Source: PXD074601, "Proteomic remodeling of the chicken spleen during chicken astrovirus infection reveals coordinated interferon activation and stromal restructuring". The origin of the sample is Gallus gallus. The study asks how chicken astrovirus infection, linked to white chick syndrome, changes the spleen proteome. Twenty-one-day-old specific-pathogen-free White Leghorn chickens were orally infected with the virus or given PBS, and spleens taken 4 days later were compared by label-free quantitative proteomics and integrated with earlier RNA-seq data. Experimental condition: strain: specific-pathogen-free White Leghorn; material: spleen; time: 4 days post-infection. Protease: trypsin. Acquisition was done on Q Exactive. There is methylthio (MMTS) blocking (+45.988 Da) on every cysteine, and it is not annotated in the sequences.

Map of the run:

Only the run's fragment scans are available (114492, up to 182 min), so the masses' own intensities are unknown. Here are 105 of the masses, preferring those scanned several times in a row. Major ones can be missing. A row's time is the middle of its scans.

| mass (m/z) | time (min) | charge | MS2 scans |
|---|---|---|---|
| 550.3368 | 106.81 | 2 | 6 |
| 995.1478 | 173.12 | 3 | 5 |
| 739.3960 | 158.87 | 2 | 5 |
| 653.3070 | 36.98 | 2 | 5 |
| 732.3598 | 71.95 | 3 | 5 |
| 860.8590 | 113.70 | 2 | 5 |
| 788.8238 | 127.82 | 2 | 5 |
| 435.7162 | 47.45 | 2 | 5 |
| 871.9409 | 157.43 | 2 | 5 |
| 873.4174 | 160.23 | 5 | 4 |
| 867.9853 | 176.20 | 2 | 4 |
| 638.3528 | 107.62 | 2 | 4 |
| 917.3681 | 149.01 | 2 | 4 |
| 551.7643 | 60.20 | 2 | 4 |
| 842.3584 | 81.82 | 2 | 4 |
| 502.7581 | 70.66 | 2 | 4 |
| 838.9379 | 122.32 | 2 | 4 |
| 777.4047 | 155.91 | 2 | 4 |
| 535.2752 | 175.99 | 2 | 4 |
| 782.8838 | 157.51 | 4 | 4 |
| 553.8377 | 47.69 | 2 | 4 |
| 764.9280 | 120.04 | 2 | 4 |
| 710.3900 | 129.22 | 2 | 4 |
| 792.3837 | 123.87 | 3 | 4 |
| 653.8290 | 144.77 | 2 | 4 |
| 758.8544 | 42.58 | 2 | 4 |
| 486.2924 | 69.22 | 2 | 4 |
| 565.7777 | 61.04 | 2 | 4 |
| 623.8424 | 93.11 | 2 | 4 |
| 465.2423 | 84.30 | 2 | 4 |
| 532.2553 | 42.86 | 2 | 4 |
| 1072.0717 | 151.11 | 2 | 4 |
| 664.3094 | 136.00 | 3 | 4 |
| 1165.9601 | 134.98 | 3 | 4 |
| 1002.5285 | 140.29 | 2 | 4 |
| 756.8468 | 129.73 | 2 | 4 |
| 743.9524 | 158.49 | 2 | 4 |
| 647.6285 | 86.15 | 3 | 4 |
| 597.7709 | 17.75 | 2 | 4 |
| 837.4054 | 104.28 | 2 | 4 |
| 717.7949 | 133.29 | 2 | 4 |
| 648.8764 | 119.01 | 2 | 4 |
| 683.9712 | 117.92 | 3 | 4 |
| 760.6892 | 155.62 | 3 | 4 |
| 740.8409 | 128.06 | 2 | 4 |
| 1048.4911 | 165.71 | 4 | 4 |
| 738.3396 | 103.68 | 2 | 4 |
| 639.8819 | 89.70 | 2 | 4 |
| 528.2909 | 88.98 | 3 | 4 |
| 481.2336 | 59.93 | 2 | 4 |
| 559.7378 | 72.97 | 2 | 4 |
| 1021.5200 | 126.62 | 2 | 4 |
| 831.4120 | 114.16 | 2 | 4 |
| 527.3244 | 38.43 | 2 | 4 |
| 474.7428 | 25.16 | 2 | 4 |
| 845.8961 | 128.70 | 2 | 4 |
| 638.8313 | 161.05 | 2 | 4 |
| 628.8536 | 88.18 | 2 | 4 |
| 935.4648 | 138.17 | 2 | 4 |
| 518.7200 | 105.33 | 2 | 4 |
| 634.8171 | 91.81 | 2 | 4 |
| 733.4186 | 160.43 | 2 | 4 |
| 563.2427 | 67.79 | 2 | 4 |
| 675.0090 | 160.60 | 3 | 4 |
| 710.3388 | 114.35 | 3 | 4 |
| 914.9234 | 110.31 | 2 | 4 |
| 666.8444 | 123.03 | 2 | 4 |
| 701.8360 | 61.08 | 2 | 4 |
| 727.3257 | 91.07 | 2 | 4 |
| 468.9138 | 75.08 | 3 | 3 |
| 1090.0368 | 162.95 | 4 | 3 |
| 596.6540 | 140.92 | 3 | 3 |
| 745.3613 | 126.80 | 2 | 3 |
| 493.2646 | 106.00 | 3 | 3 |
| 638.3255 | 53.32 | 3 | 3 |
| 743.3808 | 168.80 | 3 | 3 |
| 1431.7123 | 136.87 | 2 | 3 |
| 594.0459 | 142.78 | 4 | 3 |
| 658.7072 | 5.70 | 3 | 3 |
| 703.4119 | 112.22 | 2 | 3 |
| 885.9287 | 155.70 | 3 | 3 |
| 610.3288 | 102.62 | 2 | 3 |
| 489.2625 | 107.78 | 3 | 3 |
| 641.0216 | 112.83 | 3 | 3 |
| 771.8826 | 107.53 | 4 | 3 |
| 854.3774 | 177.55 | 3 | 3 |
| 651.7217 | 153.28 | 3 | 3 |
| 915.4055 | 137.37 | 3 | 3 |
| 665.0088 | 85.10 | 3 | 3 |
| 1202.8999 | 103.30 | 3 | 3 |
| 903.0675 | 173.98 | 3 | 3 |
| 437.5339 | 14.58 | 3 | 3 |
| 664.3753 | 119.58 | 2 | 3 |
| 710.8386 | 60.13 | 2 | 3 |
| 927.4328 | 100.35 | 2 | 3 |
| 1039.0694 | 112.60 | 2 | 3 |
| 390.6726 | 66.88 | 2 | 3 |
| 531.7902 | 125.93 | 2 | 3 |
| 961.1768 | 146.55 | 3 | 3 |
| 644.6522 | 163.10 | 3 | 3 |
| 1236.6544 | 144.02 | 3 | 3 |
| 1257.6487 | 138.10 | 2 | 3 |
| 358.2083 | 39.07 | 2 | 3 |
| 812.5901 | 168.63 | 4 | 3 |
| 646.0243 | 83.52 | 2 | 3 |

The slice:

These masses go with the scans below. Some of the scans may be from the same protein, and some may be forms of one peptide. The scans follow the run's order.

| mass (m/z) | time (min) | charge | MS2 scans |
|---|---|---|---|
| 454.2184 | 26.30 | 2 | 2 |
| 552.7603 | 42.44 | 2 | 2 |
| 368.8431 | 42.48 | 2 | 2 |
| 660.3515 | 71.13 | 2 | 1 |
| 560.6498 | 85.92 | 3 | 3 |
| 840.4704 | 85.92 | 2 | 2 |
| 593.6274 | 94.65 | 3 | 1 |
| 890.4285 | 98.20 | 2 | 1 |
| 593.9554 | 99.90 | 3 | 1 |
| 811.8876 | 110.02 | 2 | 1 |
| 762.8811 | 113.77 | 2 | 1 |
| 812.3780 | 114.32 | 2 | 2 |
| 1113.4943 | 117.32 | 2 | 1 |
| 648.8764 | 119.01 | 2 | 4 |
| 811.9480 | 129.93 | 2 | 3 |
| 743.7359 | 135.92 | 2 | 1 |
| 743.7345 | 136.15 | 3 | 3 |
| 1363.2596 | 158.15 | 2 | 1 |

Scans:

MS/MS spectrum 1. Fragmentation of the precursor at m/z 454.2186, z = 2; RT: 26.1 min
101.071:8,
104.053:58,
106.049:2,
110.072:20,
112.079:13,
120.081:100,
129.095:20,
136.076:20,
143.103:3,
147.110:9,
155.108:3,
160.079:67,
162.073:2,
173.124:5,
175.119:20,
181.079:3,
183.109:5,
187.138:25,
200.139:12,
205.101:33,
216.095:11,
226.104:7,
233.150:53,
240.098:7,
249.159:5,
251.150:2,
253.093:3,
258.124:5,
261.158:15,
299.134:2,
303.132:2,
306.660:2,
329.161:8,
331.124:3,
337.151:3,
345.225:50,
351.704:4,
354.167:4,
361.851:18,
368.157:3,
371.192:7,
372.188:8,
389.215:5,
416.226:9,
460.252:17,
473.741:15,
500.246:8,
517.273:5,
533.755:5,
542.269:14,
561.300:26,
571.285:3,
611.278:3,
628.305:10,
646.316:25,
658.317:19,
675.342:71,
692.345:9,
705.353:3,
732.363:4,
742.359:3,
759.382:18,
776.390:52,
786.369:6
Hits:
1. MTNTDLGR [99%]
Protein: Ribosomal protein L4 (RPL4, A0A8V0Z4U8)
Matched peaks:
ion	m/z
imm M	104.05
y1	175.12
a2	205.10
internal NTD	331.12
y3	345.23
y4	460.25
y5	561.30
y6-NH3	658.32
y6	675.34
y7	776.39

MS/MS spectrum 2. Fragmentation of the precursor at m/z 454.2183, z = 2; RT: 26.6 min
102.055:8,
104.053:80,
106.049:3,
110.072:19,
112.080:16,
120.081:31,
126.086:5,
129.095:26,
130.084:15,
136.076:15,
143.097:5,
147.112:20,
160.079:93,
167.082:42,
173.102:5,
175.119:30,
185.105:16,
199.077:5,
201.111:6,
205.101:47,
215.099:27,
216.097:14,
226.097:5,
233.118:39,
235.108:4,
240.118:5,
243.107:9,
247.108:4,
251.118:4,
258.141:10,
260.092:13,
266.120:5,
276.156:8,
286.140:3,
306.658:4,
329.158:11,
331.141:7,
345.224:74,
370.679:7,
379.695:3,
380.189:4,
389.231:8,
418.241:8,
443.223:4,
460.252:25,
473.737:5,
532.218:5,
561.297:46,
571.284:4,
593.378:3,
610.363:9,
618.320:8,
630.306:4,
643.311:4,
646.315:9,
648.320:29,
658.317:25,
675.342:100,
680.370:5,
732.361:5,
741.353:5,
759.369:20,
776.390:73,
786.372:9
The same precursor as scan 1. Recurring here: that scan's y1, y3, y4, y5, y6 and y7.
Hits:
1. MTNTDLGR [99%]
Protein: Ribosomal protein L4 (RPL4, A0A8V0Z4U8)
Matched peaks:
ion	m/z
imm M	104.05
y1	175.12
a2	205.10
internal TN	216.10
internal DLG	286.14
y3	345.22
y7-H2O++	379.70
y7-NH3++	380.19
y4-NH3	443.22
y4	460.25
y5	561.30
y6-NH3	658.32
y6	675.34
y7-NH3	759.37
y7	776.39

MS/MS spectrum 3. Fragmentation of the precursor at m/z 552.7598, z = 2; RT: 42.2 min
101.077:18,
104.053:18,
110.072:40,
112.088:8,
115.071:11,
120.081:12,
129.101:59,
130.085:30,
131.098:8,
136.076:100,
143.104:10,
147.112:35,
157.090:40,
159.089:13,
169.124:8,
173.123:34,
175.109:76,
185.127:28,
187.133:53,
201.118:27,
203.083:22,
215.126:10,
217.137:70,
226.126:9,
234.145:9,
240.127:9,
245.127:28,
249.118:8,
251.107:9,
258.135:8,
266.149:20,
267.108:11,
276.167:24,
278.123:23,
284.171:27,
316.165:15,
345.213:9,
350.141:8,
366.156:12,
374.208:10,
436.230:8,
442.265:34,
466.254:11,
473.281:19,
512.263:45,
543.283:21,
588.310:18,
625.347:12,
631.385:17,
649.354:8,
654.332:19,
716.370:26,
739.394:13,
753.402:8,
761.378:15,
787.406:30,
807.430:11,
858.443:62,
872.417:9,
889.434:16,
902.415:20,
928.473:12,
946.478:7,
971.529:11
Hits:
1. SDYNLPMHK [99%]
Protein: Ribosomal protein L4 (RPL4, A0A8V0Z4U8)
Matched peaks:
ion	m/z
imm M	104.05
imm H	110.07
y1-H2O	129.10
y1-NH3	130.09
imm Y	136.08
y1	147.11
y2	284.17
internal PMH	366.16
y4	512.26
y5	625.35
y6	739.39

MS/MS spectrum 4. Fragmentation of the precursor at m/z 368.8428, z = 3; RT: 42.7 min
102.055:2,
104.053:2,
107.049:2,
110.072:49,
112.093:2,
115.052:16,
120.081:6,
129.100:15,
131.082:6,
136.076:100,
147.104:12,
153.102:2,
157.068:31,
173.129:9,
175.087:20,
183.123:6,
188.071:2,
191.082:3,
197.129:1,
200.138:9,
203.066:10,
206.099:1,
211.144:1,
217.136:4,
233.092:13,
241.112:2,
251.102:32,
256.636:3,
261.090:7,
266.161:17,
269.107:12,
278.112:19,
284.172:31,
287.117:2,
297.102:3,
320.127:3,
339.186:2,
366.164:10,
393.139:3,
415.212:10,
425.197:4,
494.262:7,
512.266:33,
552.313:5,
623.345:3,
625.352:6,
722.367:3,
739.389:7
Same neutral mass as scan 3, in a different charge state. The peaks in common include scan 3's y2, y4, y5 and y6.
Hits:
1. SDYNLPMHK [99%]
Protein: Ribosomal protein L4 (RPL4, A0A8V0Z4U8)
Matched peaks:
ion	m/z
imm M	104.05
imm H	110.07
imm Y	136.08
b2	203.07
internal LP	211.14
internal MH-CO	241.11
y4++	256.64
y2-H2O	266.16
internal MH	269.11
internal YN	278.11
y2	284.17
internal DYN	393.14
y3	415.21
y4	512.27
y5	625.35
y6-NH3	722.37
y6	739.39

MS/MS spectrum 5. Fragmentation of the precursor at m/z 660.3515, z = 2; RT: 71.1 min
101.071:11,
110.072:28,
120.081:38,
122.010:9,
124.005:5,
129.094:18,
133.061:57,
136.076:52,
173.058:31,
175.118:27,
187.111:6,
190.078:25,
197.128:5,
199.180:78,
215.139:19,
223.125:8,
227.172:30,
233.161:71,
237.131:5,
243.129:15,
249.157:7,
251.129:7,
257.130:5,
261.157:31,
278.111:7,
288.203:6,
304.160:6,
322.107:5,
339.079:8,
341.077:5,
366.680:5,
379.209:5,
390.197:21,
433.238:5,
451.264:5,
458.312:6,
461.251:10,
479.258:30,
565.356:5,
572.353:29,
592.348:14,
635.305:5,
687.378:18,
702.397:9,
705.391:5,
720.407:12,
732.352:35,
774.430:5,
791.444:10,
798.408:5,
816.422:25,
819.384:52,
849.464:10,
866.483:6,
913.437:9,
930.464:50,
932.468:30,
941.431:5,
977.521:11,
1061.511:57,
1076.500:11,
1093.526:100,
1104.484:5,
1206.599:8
Hits:
1. IIYNEDNGIIR [99%]
Protein: Ribosomal protein L4 (RPL4, A0A8V0Z4U8)
Matched peaks:
ion	m/z
imm Y	136.08
y1	175.12
a2	199.18
b2	227.17
y2	288.20
y4	458.31
y5	572.35
y6	687.38
y7-H2O	798.41
y7	816.42
y8-NH3	913.44
y8	930.46
y9-NH3	1076.50
y9	1093.53
y10	1206.60

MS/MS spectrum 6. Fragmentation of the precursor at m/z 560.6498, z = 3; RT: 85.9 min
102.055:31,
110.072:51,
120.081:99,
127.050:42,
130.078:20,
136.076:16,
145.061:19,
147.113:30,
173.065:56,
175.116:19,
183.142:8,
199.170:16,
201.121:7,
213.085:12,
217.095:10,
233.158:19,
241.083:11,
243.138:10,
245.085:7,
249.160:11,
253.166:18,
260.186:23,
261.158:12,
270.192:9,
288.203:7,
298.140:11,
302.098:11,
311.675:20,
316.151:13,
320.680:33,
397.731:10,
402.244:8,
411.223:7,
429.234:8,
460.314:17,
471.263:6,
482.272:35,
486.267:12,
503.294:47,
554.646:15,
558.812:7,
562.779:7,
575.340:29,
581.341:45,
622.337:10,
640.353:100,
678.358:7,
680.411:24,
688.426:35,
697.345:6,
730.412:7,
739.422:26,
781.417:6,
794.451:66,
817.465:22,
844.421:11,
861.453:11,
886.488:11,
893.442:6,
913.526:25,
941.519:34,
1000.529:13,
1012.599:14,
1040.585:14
Hits:
1. IRPDVVNFVHTNLR [99%]
Protein: Ribosomal protein L4 (RPL4, A0A8V0Z4U8)
Matched peaks:
ion	m/z
imm H	110.07
imm F	120.08
internal PD	213.09
b2-NH3	253.17
b2	270.19
y2	288.20
y5-H2O++	311.68
y5++	320.68
b7++	397.73
y3	402.24
internal PDVV	411.22
b8++	471.26
b4	482.27
y4-NH3	486.27
y4	503.29
prec-H2O+++	554.65
b5	581.34
y5-H2O	622.34
y5	640.35
b6	680.41
y6	739.42
b7	794.45
y7	886.49
a8	913.53
b8	941.52
y8	1000.53
a9	1012.60
b9	1040.59

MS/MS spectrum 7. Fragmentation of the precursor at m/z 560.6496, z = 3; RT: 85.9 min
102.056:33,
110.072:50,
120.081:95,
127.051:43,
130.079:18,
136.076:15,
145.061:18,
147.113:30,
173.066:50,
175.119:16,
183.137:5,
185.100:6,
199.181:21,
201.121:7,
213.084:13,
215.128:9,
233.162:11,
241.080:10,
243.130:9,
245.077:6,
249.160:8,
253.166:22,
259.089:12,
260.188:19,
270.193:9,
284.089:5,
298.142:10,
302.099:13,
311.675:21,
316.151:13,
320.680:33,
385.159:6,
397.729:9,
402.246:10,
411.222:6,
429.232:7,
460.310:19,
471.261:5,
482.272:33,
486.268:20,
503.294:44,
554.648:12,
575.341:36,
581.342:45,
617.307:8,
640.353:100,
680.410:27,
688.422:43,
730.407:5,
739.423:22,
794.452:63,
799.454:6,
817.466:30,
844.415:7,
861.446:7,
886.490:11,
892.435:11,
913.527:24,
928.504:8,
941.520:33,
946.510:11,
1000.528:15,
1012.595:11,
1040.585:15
Same precursor as scan 6 and at about the same time. Shared peaks include scan 6's b9, y3, y4, y5, y5++, y6, y7 and y8.
Hits:
1. IRPDVVNFVHTNLR [99%]
Protein: Ribosomal protein L4 (RPL4, A0A8V0Z4U8)
Matched peaks:
ion	m/z
imm H	110.07
imm F	120.08
y1	175.12
b2-NH3	253.17
b2	270.19
y5-H2O++	311.68
y5++	320.68
b7++	397.73
y3	402.25
internal PDVV	411.22
b8++	471.26
b4	482.27
y4-NH3	486.27
y4	503.29
prec-H2O+++	554.65
b5	581.34
y5	640.35
b6	680.41
y6	739.42
b7	794.45
y7	886.49
a8	913.53
b8	941.52
y8	1000.53
a9	1012.60
b9	1040.59

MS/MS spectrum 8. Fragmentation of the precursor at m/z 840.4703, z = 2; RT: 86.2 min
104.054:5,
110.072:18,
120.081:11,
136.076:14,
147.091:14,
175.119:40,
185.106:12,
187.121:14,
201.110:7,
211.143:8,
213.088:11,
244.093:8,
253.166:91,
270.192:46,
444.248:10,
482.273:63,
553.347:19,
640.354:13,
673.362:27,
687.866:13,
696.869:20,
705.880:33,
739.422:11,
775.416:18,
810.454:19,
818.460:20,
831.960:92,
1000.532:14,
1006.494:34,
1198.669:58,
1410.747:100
The same neutral mass as scan 7, in a different charge state and at about the same time. The peaks in common include scan 7's b2, b4, y1, y5, y6 and y8.
Hits:
1. IRPDVVNFVHTNLR [99%]
Protein: Ribosomal protein L4 (RPL4, A0A8V0Z4U8)
Matched peaks:
ion	m/z
imm H	110.07
imm F	120.08
y1	175.12
internal PD	213.09
b2-NH3	253.17
b2	270.19
b4	482.27
y5	640.35
b12-H2O++	687.87
b12++	696.87
y12++	705.88
y6	739.42
y13-NH3++	775.42
prec-NH3++	831.96
y8	1000.53
y10	1198.67
y12	1410.75

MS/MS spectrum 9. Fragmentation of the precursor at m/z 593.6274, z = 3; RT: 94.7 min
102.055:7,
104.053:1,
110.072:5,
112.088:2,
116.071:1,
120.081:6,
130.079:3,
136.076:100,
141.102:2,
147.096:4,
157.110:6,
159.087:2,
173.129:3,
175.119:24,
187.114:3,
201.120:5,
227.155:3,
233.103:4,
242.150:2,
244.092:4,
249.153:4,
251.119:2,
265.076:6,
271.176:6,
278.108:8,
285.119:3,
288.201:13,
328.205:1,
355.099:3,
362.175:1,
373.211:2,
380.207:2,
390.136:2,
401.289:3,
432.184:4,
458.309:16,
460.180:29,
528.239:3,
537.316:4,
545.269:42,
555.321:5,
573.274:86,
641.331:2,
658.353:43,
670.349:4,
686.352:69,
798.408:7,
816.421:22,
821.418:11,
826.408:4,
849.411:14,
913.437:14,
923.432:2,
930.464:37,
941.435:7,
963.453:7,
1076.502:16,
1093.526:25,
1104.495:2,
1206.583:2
Relative to scan 5, this peptide measures about 459.17 Da heavier. Recurring here: that scan's y1, y2, y4, y7, y8 and y9. Moved by the same mass: scan 5's b2 to 686.35 (b6 here).
Hits:
1. RGPCIIYNEDNGIIR [99%]
Protein: Ribosomal protein L4 (RPL4, A0A8V0Z4U8)
Matched peaks:
ion	m/z
imm E	102.06
imm R-NH3	112.09
imm Y	136.08
y1-H2O	157.11
y1	175.12
internal NE	244.09
y2-NH3	271.18
y2	288.20
y3	401.29
a4	432.18
y4	458.31
b4	460.18
y5-NH3	555.32
a6	658.35
y6-NH3	670.35
b6	686.35
y7-H2O	798.41
y7	816.42
a7	821.42
b7	849.41
y8-NH3	913.44
y8	930.46
b8	963.45
y9-NH3	1076.50
y9	1093.53

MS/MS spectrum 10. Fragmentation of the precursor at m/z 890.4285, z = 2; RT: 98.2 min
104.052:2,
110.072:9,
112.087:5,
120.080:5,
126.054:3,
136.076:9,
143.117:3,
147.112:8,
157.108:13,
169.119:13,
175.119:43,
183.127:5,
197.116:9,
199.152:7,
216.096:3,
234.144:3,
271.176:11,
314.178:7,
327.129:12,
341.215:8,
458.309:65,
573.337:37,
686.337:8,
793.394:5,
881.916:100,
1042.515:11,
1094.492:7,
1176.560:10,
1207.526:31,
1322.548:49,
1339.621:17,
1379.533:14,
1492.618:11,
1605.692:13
Hits:
1. RGPCIIYNEDN(deam)GIIR [90%]
Protein: Ribosomal protein L4 (RPL4, A0A8V0Z4U8)
Matched peaks:
ion	m/z
imm R-NH3	112.09
imm Y	136.08
y1-H2O	157.11
y1	175.12
y2-NH3	271.18
y4	458.31
y5	573.34
prec-NH3++	881.92
b10	1207.53
b11	1322.55

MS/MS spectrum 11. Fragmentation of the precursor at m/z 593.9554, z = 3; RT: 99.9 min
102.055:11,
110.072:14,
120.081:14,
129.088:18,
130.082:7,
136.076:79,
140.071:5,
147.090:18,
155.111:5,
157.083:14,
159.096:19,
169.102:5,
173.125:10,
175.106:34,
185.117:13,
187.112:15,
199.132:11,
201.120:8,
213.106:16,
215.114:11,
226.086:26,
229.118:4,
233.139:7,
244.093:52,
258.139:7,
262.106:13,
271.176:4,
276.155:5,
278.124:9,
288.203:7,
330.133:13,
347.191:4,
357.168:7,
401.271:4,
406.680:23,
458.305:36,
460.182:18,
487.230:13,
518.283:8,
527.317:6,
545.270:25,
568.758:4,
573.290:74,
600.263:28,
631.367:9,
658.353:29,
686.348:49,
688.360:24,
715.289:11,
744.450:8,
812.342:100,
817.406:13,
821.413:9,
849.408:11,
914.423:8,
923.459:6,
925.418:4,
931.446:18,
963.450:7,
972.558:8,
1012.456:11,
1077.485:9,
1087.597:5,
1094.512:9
Against scan 9, the neutral mass is about 0.98 Da heavier. Recurring here: scan 9's b4, b6, b7, b8, y2 and y4. Moved by the same mass: that scan's y7 to 817.41, y8 to 931.45, y9 to 1094.51.
Hits:
1. RGPCIIYNEDN(deam)GIIR [98%]
Protein: Ribosomal protein L4 (RPL4, A0A8V0Z4U8)
Matched peaks:
ion	m/z
imm E	102.06
imm Y	136.08
b3-H2O++	147.09
y2-NH3	271.18
y2	288.20
y4	458.31
b4	460.18
a6	658.35
b6	686.35
y6	688.36
y7	817.41
a7	821.41
b7	849.41
y8-NH3	914.42
y8	931.45
b8	963.45
y9-NH3	1077.49
y9	1094.51

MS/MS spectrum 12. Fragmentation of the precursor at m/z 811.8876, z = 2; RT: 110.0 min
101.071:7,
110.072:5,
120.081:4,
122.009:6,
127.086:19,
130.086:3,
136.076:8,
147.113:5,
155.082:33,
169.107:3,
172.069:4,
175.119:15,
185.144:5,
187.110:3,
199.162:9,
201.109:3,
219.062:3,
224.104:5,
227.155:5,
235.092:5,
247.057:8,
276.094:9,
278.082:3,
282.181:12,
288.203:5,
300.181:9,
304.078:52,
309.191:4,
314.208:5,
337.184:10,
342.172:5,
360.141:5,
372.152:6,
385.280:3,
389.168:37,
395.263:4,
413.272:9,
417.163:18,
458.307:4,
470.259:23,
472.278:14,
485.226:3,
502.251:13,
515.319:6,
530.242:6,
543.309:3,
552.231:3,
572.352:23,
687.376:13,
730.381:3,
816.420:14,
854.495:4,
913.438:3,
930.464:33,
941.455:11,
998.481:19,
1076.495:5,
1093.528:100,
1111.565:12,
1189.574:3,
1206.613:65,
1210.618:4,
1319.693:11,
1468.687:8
Against scan 9, the neutral mass is about 156.10 Da lighter. The peaks in common include scan 9's y1, y2, y4, y7, y8 and y9. Moved by the same mass: that scan's b4 to 304.08 (b3 here), b6 to 530.24 (b5 here).
Hits:
1. GPCIIYNEDNGIIR [99%]
Protein: Ribosomal protein L4 (RPL4, A0A8V0Z4U8)
Matched peaks:
ion	m/z
a2	127.09
imm Y	136.08
b2	155.08
y1	175.12
internal PC-CO	219.06
internal PC	247.06
y2	288.20
b3	304.08
internal PCI	360.14
a4	389.17
b4	417.16
y4	458.31
a5	502.25
b5	530.24
y5	572.35
y6	687.38
y7	816.42
y8-NH3	913.44
y8	930.46
y9-NH3	1076.50
y9	1093.53
y10-NH3	1189.57
y10	1206.61
y11	1319.69
y12	1468.69

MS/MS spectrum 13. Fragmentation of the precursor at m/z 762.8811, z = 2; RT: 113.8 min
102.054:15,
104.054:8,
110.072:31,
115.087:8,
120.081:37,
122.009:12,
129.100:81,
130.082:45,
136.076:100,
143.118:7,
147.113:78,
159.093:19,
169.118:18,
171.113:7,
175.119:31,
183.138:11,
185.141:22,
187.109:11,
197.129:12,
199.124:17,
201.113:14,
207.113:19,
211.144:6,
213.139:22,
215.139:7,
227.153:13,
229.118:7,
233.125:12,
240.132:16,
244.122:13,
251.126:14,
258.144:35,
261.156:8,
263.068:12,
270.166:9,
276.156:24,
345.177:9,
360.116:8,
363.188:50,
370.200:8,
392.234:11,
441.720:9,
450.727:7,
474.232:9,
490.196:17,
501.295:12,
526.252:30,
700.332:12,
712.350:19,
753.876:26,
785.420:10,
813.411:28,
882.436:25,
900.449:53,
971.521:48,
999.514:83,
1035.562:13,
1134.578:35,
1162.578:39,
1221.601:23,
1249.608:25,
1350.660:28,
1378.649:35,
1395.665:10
Hits:
1. (ac)-ACARPLISVYSEK [99%]
Protein: Ribosomal protein L4 (RPL4, A0A8V0Z4U8)
Matched peaks:
ion	m/z
imm E	102.05
imm Y	136.08
y1	147.11
internal SV	187.11
internal PL	211.14
y2-H2O	258.14
y2	276.16
y3-H2O	345.18
y3	363.19
b8-H2O++	441.72
b8++	450.73
b4	490.20
y4	526.25
b6	700.33
y6	712.35
prec-H2O++	753.88
a7	785.42
b7	813.41
b8-H2O	882.44
b8	900.45
a9	971.52
b9	999.51
y9	1035.56
a10	1134.58
b10	1162.58
b11	1249.61
a12	1350.66
b12	1378.65

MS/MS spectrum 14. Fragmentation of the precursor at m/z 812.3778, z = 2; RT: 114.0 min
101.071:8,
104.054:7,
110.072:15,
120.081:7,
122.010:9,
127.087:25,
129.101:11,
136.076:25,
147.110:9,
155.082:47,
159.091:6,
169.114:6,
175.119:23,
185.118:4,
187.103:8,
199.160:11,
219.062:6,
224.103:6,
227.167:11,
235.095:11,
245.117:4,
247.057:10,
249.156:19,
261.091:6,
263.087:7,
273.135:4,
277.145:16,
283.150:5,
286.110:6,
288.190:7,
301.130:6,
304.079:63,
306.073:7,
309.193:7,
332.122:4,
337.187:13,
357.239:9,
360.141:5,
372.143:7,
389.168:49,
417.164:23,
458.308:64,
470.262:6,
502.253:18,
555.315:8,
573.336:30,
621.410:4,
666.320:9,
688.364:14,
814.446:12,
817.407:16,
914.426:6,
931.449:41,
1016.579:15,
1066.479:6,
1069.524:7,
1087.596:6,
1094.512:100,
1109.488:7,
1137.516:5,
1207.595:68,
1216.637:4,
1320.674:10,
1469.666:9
Against scan 12, the neutral mass is about 0.98 Da heavier. The peaks in common include scan 12's b2, b3, b4, y1 and y4. Moved by the same mass: scan 12's y5 to 573.34, y6 to 688.36, y7 to 817.41, y8 to 931.45, y9 to 1094.51.
Hits:
1. GPCIIYNEDN(deam)GIIR [99%]
Protein: Ribosomal protein L4 (RPL4, A0A8V0Z4U8)
Matched peaks:
ion	m/z
a2	127.09
imm Y	136.08
b2	155.08
y1	175.12
internal PC-CO	219.06
internal CI-CO	235.10
internal PC	247.06
internal CI	263.09
b3	304.08
internal PCI	360.14
a4	389.17
b4	417.16
y4	458.31
y5	573.34
y6	688.36
y7	817.41
y8-NH3	914.43
y8	931.45
y9	1094.51
y10	1207.60
y11	1320.67
y12	1469.67

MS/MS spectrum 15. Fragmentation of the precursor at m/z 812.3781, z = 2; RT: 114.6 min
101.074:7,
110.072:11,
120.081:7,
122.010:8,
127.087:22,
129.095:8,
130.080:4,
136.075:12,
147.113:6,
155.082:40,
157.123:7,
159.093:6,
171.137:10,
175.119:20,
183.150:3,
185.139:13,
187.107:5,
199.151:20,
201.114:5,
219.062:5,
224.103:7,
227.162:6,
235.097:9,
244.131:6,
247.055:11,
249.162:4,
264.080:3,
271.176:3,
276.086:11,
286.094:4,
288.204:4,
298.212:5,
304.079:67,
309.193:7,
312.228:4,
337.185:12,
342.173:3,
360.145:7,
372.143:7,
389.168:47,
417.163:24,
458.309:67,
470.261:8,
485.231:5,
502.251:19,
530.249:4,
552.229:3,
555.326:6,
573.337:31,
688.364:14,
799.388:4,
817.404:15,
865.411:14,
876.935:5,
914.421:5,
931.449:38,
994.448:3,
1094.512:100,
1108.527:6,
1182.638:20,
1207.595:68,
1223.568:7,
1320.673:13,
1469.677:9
Same precursor as scan 14. Shared peaks include that scan's y5, y6, y7, y8, y9, y10, y11 and y12.
Hits:
1. GPCIIYNEDN(deam)GIIR [99%]
Protein: Ribosomal protein L4 (RPL4, A0A8V0Z4U8)
Matched peaks:
ion	m/z
a2	127.09
imm Y	136.08
b2	155.08
y1	175.12
internal PC-CO	219.06
internal PC	247.06
y2-NH3	271.18
a3	276.09
y2	288.20
b3	304.08
a4	389.17
b4	417.16
y4	458.31
a5	502.25
b5	530.25
y5	573.34
y6	688.36
y7-H2O	799.39
y7	817.40
y8-NH3	914.42
y8	931.45
y9	1094.51
y10	1207.60
y11	1320.67
y12	1469.68

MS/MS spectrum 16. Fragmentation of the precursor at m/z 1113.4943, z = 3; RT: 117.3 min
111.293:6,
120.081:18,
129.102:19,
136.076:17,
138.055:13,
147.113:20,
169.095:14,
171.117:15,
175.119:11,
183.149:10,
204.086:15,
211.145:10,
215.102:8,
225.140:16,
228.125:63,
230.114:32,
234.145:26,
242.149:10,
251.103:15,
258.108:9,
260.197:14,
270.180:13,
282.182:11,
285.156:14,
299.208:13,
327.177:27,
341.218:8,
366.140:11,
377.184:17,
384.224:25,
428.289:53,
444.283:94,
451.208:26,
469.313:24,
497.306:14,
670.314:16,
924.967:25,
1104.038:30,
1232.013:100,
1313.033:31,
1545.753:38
Hits:
1. GGLVGLVDYPDDDEEDDEDEDKEETLPLSK at M+2 [60%]
Protein: SMEK homolog 1 (PPP4R3A, A0A8V0YRN0), if the peptide is right
Matched peaks:
ion	m/z
y1-H2O	129.10
imm Y	136.08
y1	147.11
y2	234.15
y5-H2O++	270.18
b5	384.22
y4	444.28
a6	469.31
b6	497.31
y21++	1232.01

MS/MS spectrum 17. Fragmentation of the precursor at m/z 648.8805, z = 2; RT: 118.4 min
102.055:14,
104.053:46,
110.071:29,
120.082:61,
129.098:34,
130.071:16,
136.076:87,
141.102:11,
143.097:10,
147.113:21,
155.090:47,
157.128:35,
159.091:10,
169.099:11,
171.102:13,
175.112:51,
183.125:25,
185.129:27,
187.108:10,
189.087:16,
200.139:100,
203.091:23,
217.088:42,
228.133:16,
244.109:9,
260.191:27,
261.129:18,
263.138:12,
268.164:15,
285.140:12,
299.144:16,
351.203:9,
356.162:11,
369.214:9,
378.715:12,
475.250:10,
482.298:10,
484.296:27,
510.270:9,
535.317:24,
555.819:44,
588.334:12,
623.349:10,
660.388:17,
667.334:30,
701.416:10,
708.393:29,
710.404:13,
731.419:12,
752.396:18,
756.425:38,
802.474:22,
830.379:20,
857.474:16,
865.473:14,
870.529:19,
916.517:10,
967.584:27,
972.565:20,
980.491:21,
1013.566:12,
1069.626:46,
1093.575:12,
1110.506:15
Hits:
1. NIPGITLLDVNK [99%]
Protein: Ribosomal protein L4 (RPL4, A0A8V0Z4U8)
Matched peaks:
ion	m/z
y1	147.11
a2	200.14
b2	228.13
y4	475.25
y10++	535.32
y5	588.33
y6	701.42
y7	802.47
y9	972.57
y10	1069.63

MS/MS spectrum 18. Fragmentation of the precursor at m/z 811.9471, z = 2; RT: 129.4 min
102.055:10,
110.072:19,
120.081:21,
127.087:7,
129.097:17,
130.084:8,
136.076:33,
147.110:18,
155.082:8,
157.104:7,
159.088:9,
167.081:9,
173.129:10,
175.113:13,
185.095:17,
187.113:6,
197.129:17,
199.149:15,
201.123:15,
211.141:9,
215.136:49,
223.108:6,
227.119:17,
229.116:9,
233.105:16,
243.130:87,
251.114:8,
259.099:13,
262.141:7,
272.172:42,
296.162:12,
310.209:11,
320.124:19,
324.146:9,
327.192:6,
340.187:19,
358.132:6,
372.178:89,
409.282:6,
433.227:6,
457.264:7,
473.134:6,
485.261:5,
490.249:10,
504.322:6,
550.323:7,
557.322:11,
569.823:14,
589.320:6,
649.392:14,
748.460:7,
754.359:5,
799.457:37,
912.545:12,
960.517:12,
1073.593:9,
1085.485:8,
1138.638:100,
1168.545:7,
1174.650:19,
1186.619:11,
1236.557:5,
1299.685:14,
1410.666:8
Hits:
1. IEEIPELPLVVEDK [99%]
Protein: Ribosomal protein L4 (RPL4, A0A8V0Z4U8)
Matched peaks:
ion	m/z
imm E	102.06
y1-NH3	130.08
y2	262.14
internal EIP	340.19
b3	372.18
internal PLVV	409.28
a4	457.26
b4	485.26
y4	490.25
internal PELPL	550.32
y10++	569.82
y5	589.32
internal PELPLV	649.39
y7	799.46
y8	912.55
y10	1138.64

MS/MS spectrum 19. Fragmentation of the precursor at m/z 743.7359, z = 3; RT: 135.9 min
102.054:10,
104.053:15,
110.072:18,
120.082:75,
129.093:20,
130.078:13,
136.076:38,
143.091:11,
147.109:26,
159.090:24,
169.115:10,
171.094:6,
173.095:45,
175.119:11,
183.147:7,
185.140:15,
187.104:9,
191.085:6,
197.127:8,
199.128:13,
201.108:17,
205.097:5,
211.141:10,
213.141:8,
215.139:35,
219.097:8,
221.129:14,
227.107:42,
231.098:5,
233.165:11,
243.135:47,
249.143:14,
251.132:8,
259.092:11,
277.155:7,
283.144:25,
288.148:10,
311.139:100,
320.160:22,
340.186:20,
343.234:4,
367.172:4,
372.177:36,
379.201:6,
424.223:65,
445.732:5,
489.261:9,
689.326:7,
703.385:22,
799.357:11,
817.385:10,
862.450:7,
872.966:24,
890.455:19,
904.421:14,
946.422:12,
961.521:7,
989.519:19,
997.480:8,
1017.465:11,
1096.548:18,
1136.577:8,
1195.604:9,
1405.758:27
Compared with scan 18, the neutral mass is about 606.31 Da heavier. Recurring here: scan 18's b3. Moved by the same mass, divided by the ion's charge: scan 18's y4 to 1096.55 (y9 here), y5 to 1195.60 (y10 here), y7 to 1405.76 (y12 here), y10++ to 872.97 (y15++ here).
Hits:
1. IEEIPELPLVVEDKVESYK [90%]
Protein: Ribosomal protein L4 (RPL4, A0A8V0Z4U8)
Matched peaks:
ion	m/z
imm E	102.05
imm Y	136.08
a2	215.14
b2	243.14
internal EIP	340.19
b3	372.18
y3-H2O	379.20
y12++	703.39
y15++	872.97
y8	997.48
y9	1096.55
y10	1195.60
y12	1405.76

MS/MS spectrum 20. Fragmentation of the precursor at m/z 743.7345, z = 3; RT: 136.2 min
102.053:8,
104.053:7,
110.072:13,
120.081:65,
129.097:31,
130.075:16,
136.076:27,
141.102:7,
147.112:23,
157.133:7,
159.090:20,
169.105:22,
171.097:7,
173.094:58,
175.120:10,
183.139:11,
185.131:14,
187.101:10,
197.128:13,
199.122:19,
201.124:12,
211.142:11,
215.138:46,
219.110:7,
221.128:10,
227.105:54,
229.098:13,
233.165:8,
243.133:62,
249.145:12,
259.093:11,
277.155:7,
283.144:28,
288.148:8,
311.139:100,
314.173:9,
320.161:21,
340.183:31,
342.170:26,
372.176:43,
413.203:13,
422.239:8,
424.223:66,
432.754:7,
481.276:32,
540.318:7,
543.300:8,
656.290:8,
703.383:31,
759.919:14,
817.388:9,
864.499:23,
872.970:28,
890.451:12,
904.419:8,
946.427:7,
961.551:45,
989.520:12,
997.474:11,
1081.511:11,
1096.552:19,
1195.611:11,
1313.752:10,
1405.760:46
Same precursor as scan 19 and at about the same time. Recurring here: scan 19's b2, b3, y8, y9, y10, y12, y12++ and y15++.
Hits:
1. IEEIPELPLVVEDKVESYK [99%]
Protein: Ribosomal protein L4 (RPL4, A0A8V0Z4U8)
Matched peaks:
ion	m/z
imm E	102.05
imm Y	136.08
y1	147.11
a2	215.14
b2	243.13
b3	372.18
y12++	703.38
y13++	759.92
y15++	872.97
y8	997.47
y9	1096.55
y10	1195.61
y12	1405.76

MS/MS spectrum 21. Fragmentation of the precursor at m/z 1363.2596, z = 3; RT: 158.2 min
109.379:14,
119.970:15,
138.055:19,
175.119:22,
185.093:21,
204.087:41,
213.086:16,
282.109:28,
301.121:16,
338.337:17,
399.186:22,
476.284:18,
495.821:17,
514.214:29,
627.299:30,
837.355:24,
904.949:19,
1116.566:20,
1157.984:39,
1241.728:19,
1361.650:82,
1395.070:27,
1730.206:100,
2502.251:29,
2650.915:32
Hits:
1. DPSVDITQDLVDESEEERFDDMSSPGLELPSCELSR at M+2 [30%]
2. DPSVDITQ(deam)DLVDESEEERFDDMSSPGLELPSCELSR at M+1 [30%]
Protein: SMEK homolog 1 (PPP4R3A, A0A8V0YRN0), if the peptide is right
Matched peaks (first sequence):
ion	m/z
y1	175.12
a2	185.09
b2	213.09
b3-H2O	282.11
b4	399.19
b5	514.21
b6	627.30
y7	837.36

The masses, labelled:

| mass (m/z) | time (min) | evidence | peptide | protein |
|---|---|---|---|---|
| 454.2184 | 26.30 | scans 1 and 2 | MTNTDLGR | RPL4 |
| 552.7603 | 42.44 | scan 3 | SDYNLPMHK | RPL4 |
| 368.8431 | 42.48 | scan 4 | SDYNLPMHK | RPL4 |
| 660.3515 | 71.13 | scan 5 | IIYNEDNGIIR | RPL4 |
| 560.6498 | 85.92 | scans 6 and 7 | IRPDVVNFVHTNLR | RPL4 |
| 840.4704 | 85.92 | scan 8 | IRPDVVNFVHTNLR | RPL4 |
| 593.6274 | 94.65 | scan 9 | RGPCIIYNEDNGIIR | RPL4 |
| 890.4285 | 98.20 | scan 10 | RGPCIIYNEDN(deam)GIIR | RPL4 |
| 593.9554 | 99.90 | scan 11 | RGPCIIYNEDN(deam)GIIR | RPL4 |
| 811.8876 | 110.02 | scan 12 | GPCIIYNEDNGIIR | RPL4 |
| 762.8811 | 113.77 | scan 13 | (ac)-ACARPLISVYSEK | RPL4 |
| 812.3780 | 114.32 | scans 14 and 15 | GPCIIYNEDN(deam)GIIR | RPL4 |
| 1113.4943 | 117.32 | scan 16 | GGLVGLVDYPDDDEEDDEDEDKEETLPLSK at M+2 (uncertain) | PPP4R3A, if the peptide is right |
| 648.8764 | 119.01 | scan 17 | NIPGITLLDVNK | RPL4 |
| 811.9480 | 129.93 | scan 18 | IEEIPELPLVVEDK | RPL4 |
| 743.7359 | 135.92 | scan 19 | IEEIPELPLVVEDKVESYK | RPL4 |
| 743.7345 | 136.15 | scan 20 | IEEIPELPLVVEDKVESYK | RPL4 |
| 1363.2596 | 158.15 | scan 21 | DPSVDITQDLVDESEEERFDDMSSPGLELPSCELSR at M+2 (only a guess) | PPP4R3A, if the peptide is right |

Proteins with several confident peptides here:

- Scans 1, 2, 3, 4, 5, 6, 7, 8, 9, 10, 11, 12, 13, 14, 15, 17, 18, 19 and 20: 10 peptides of Ribosomal protein L4 (RPL4, A0A8V0Z4U8). These scans cover residues 3-15, 33-46, 145-163, 206-220, 224-235 and 276-292 of its 422 residues.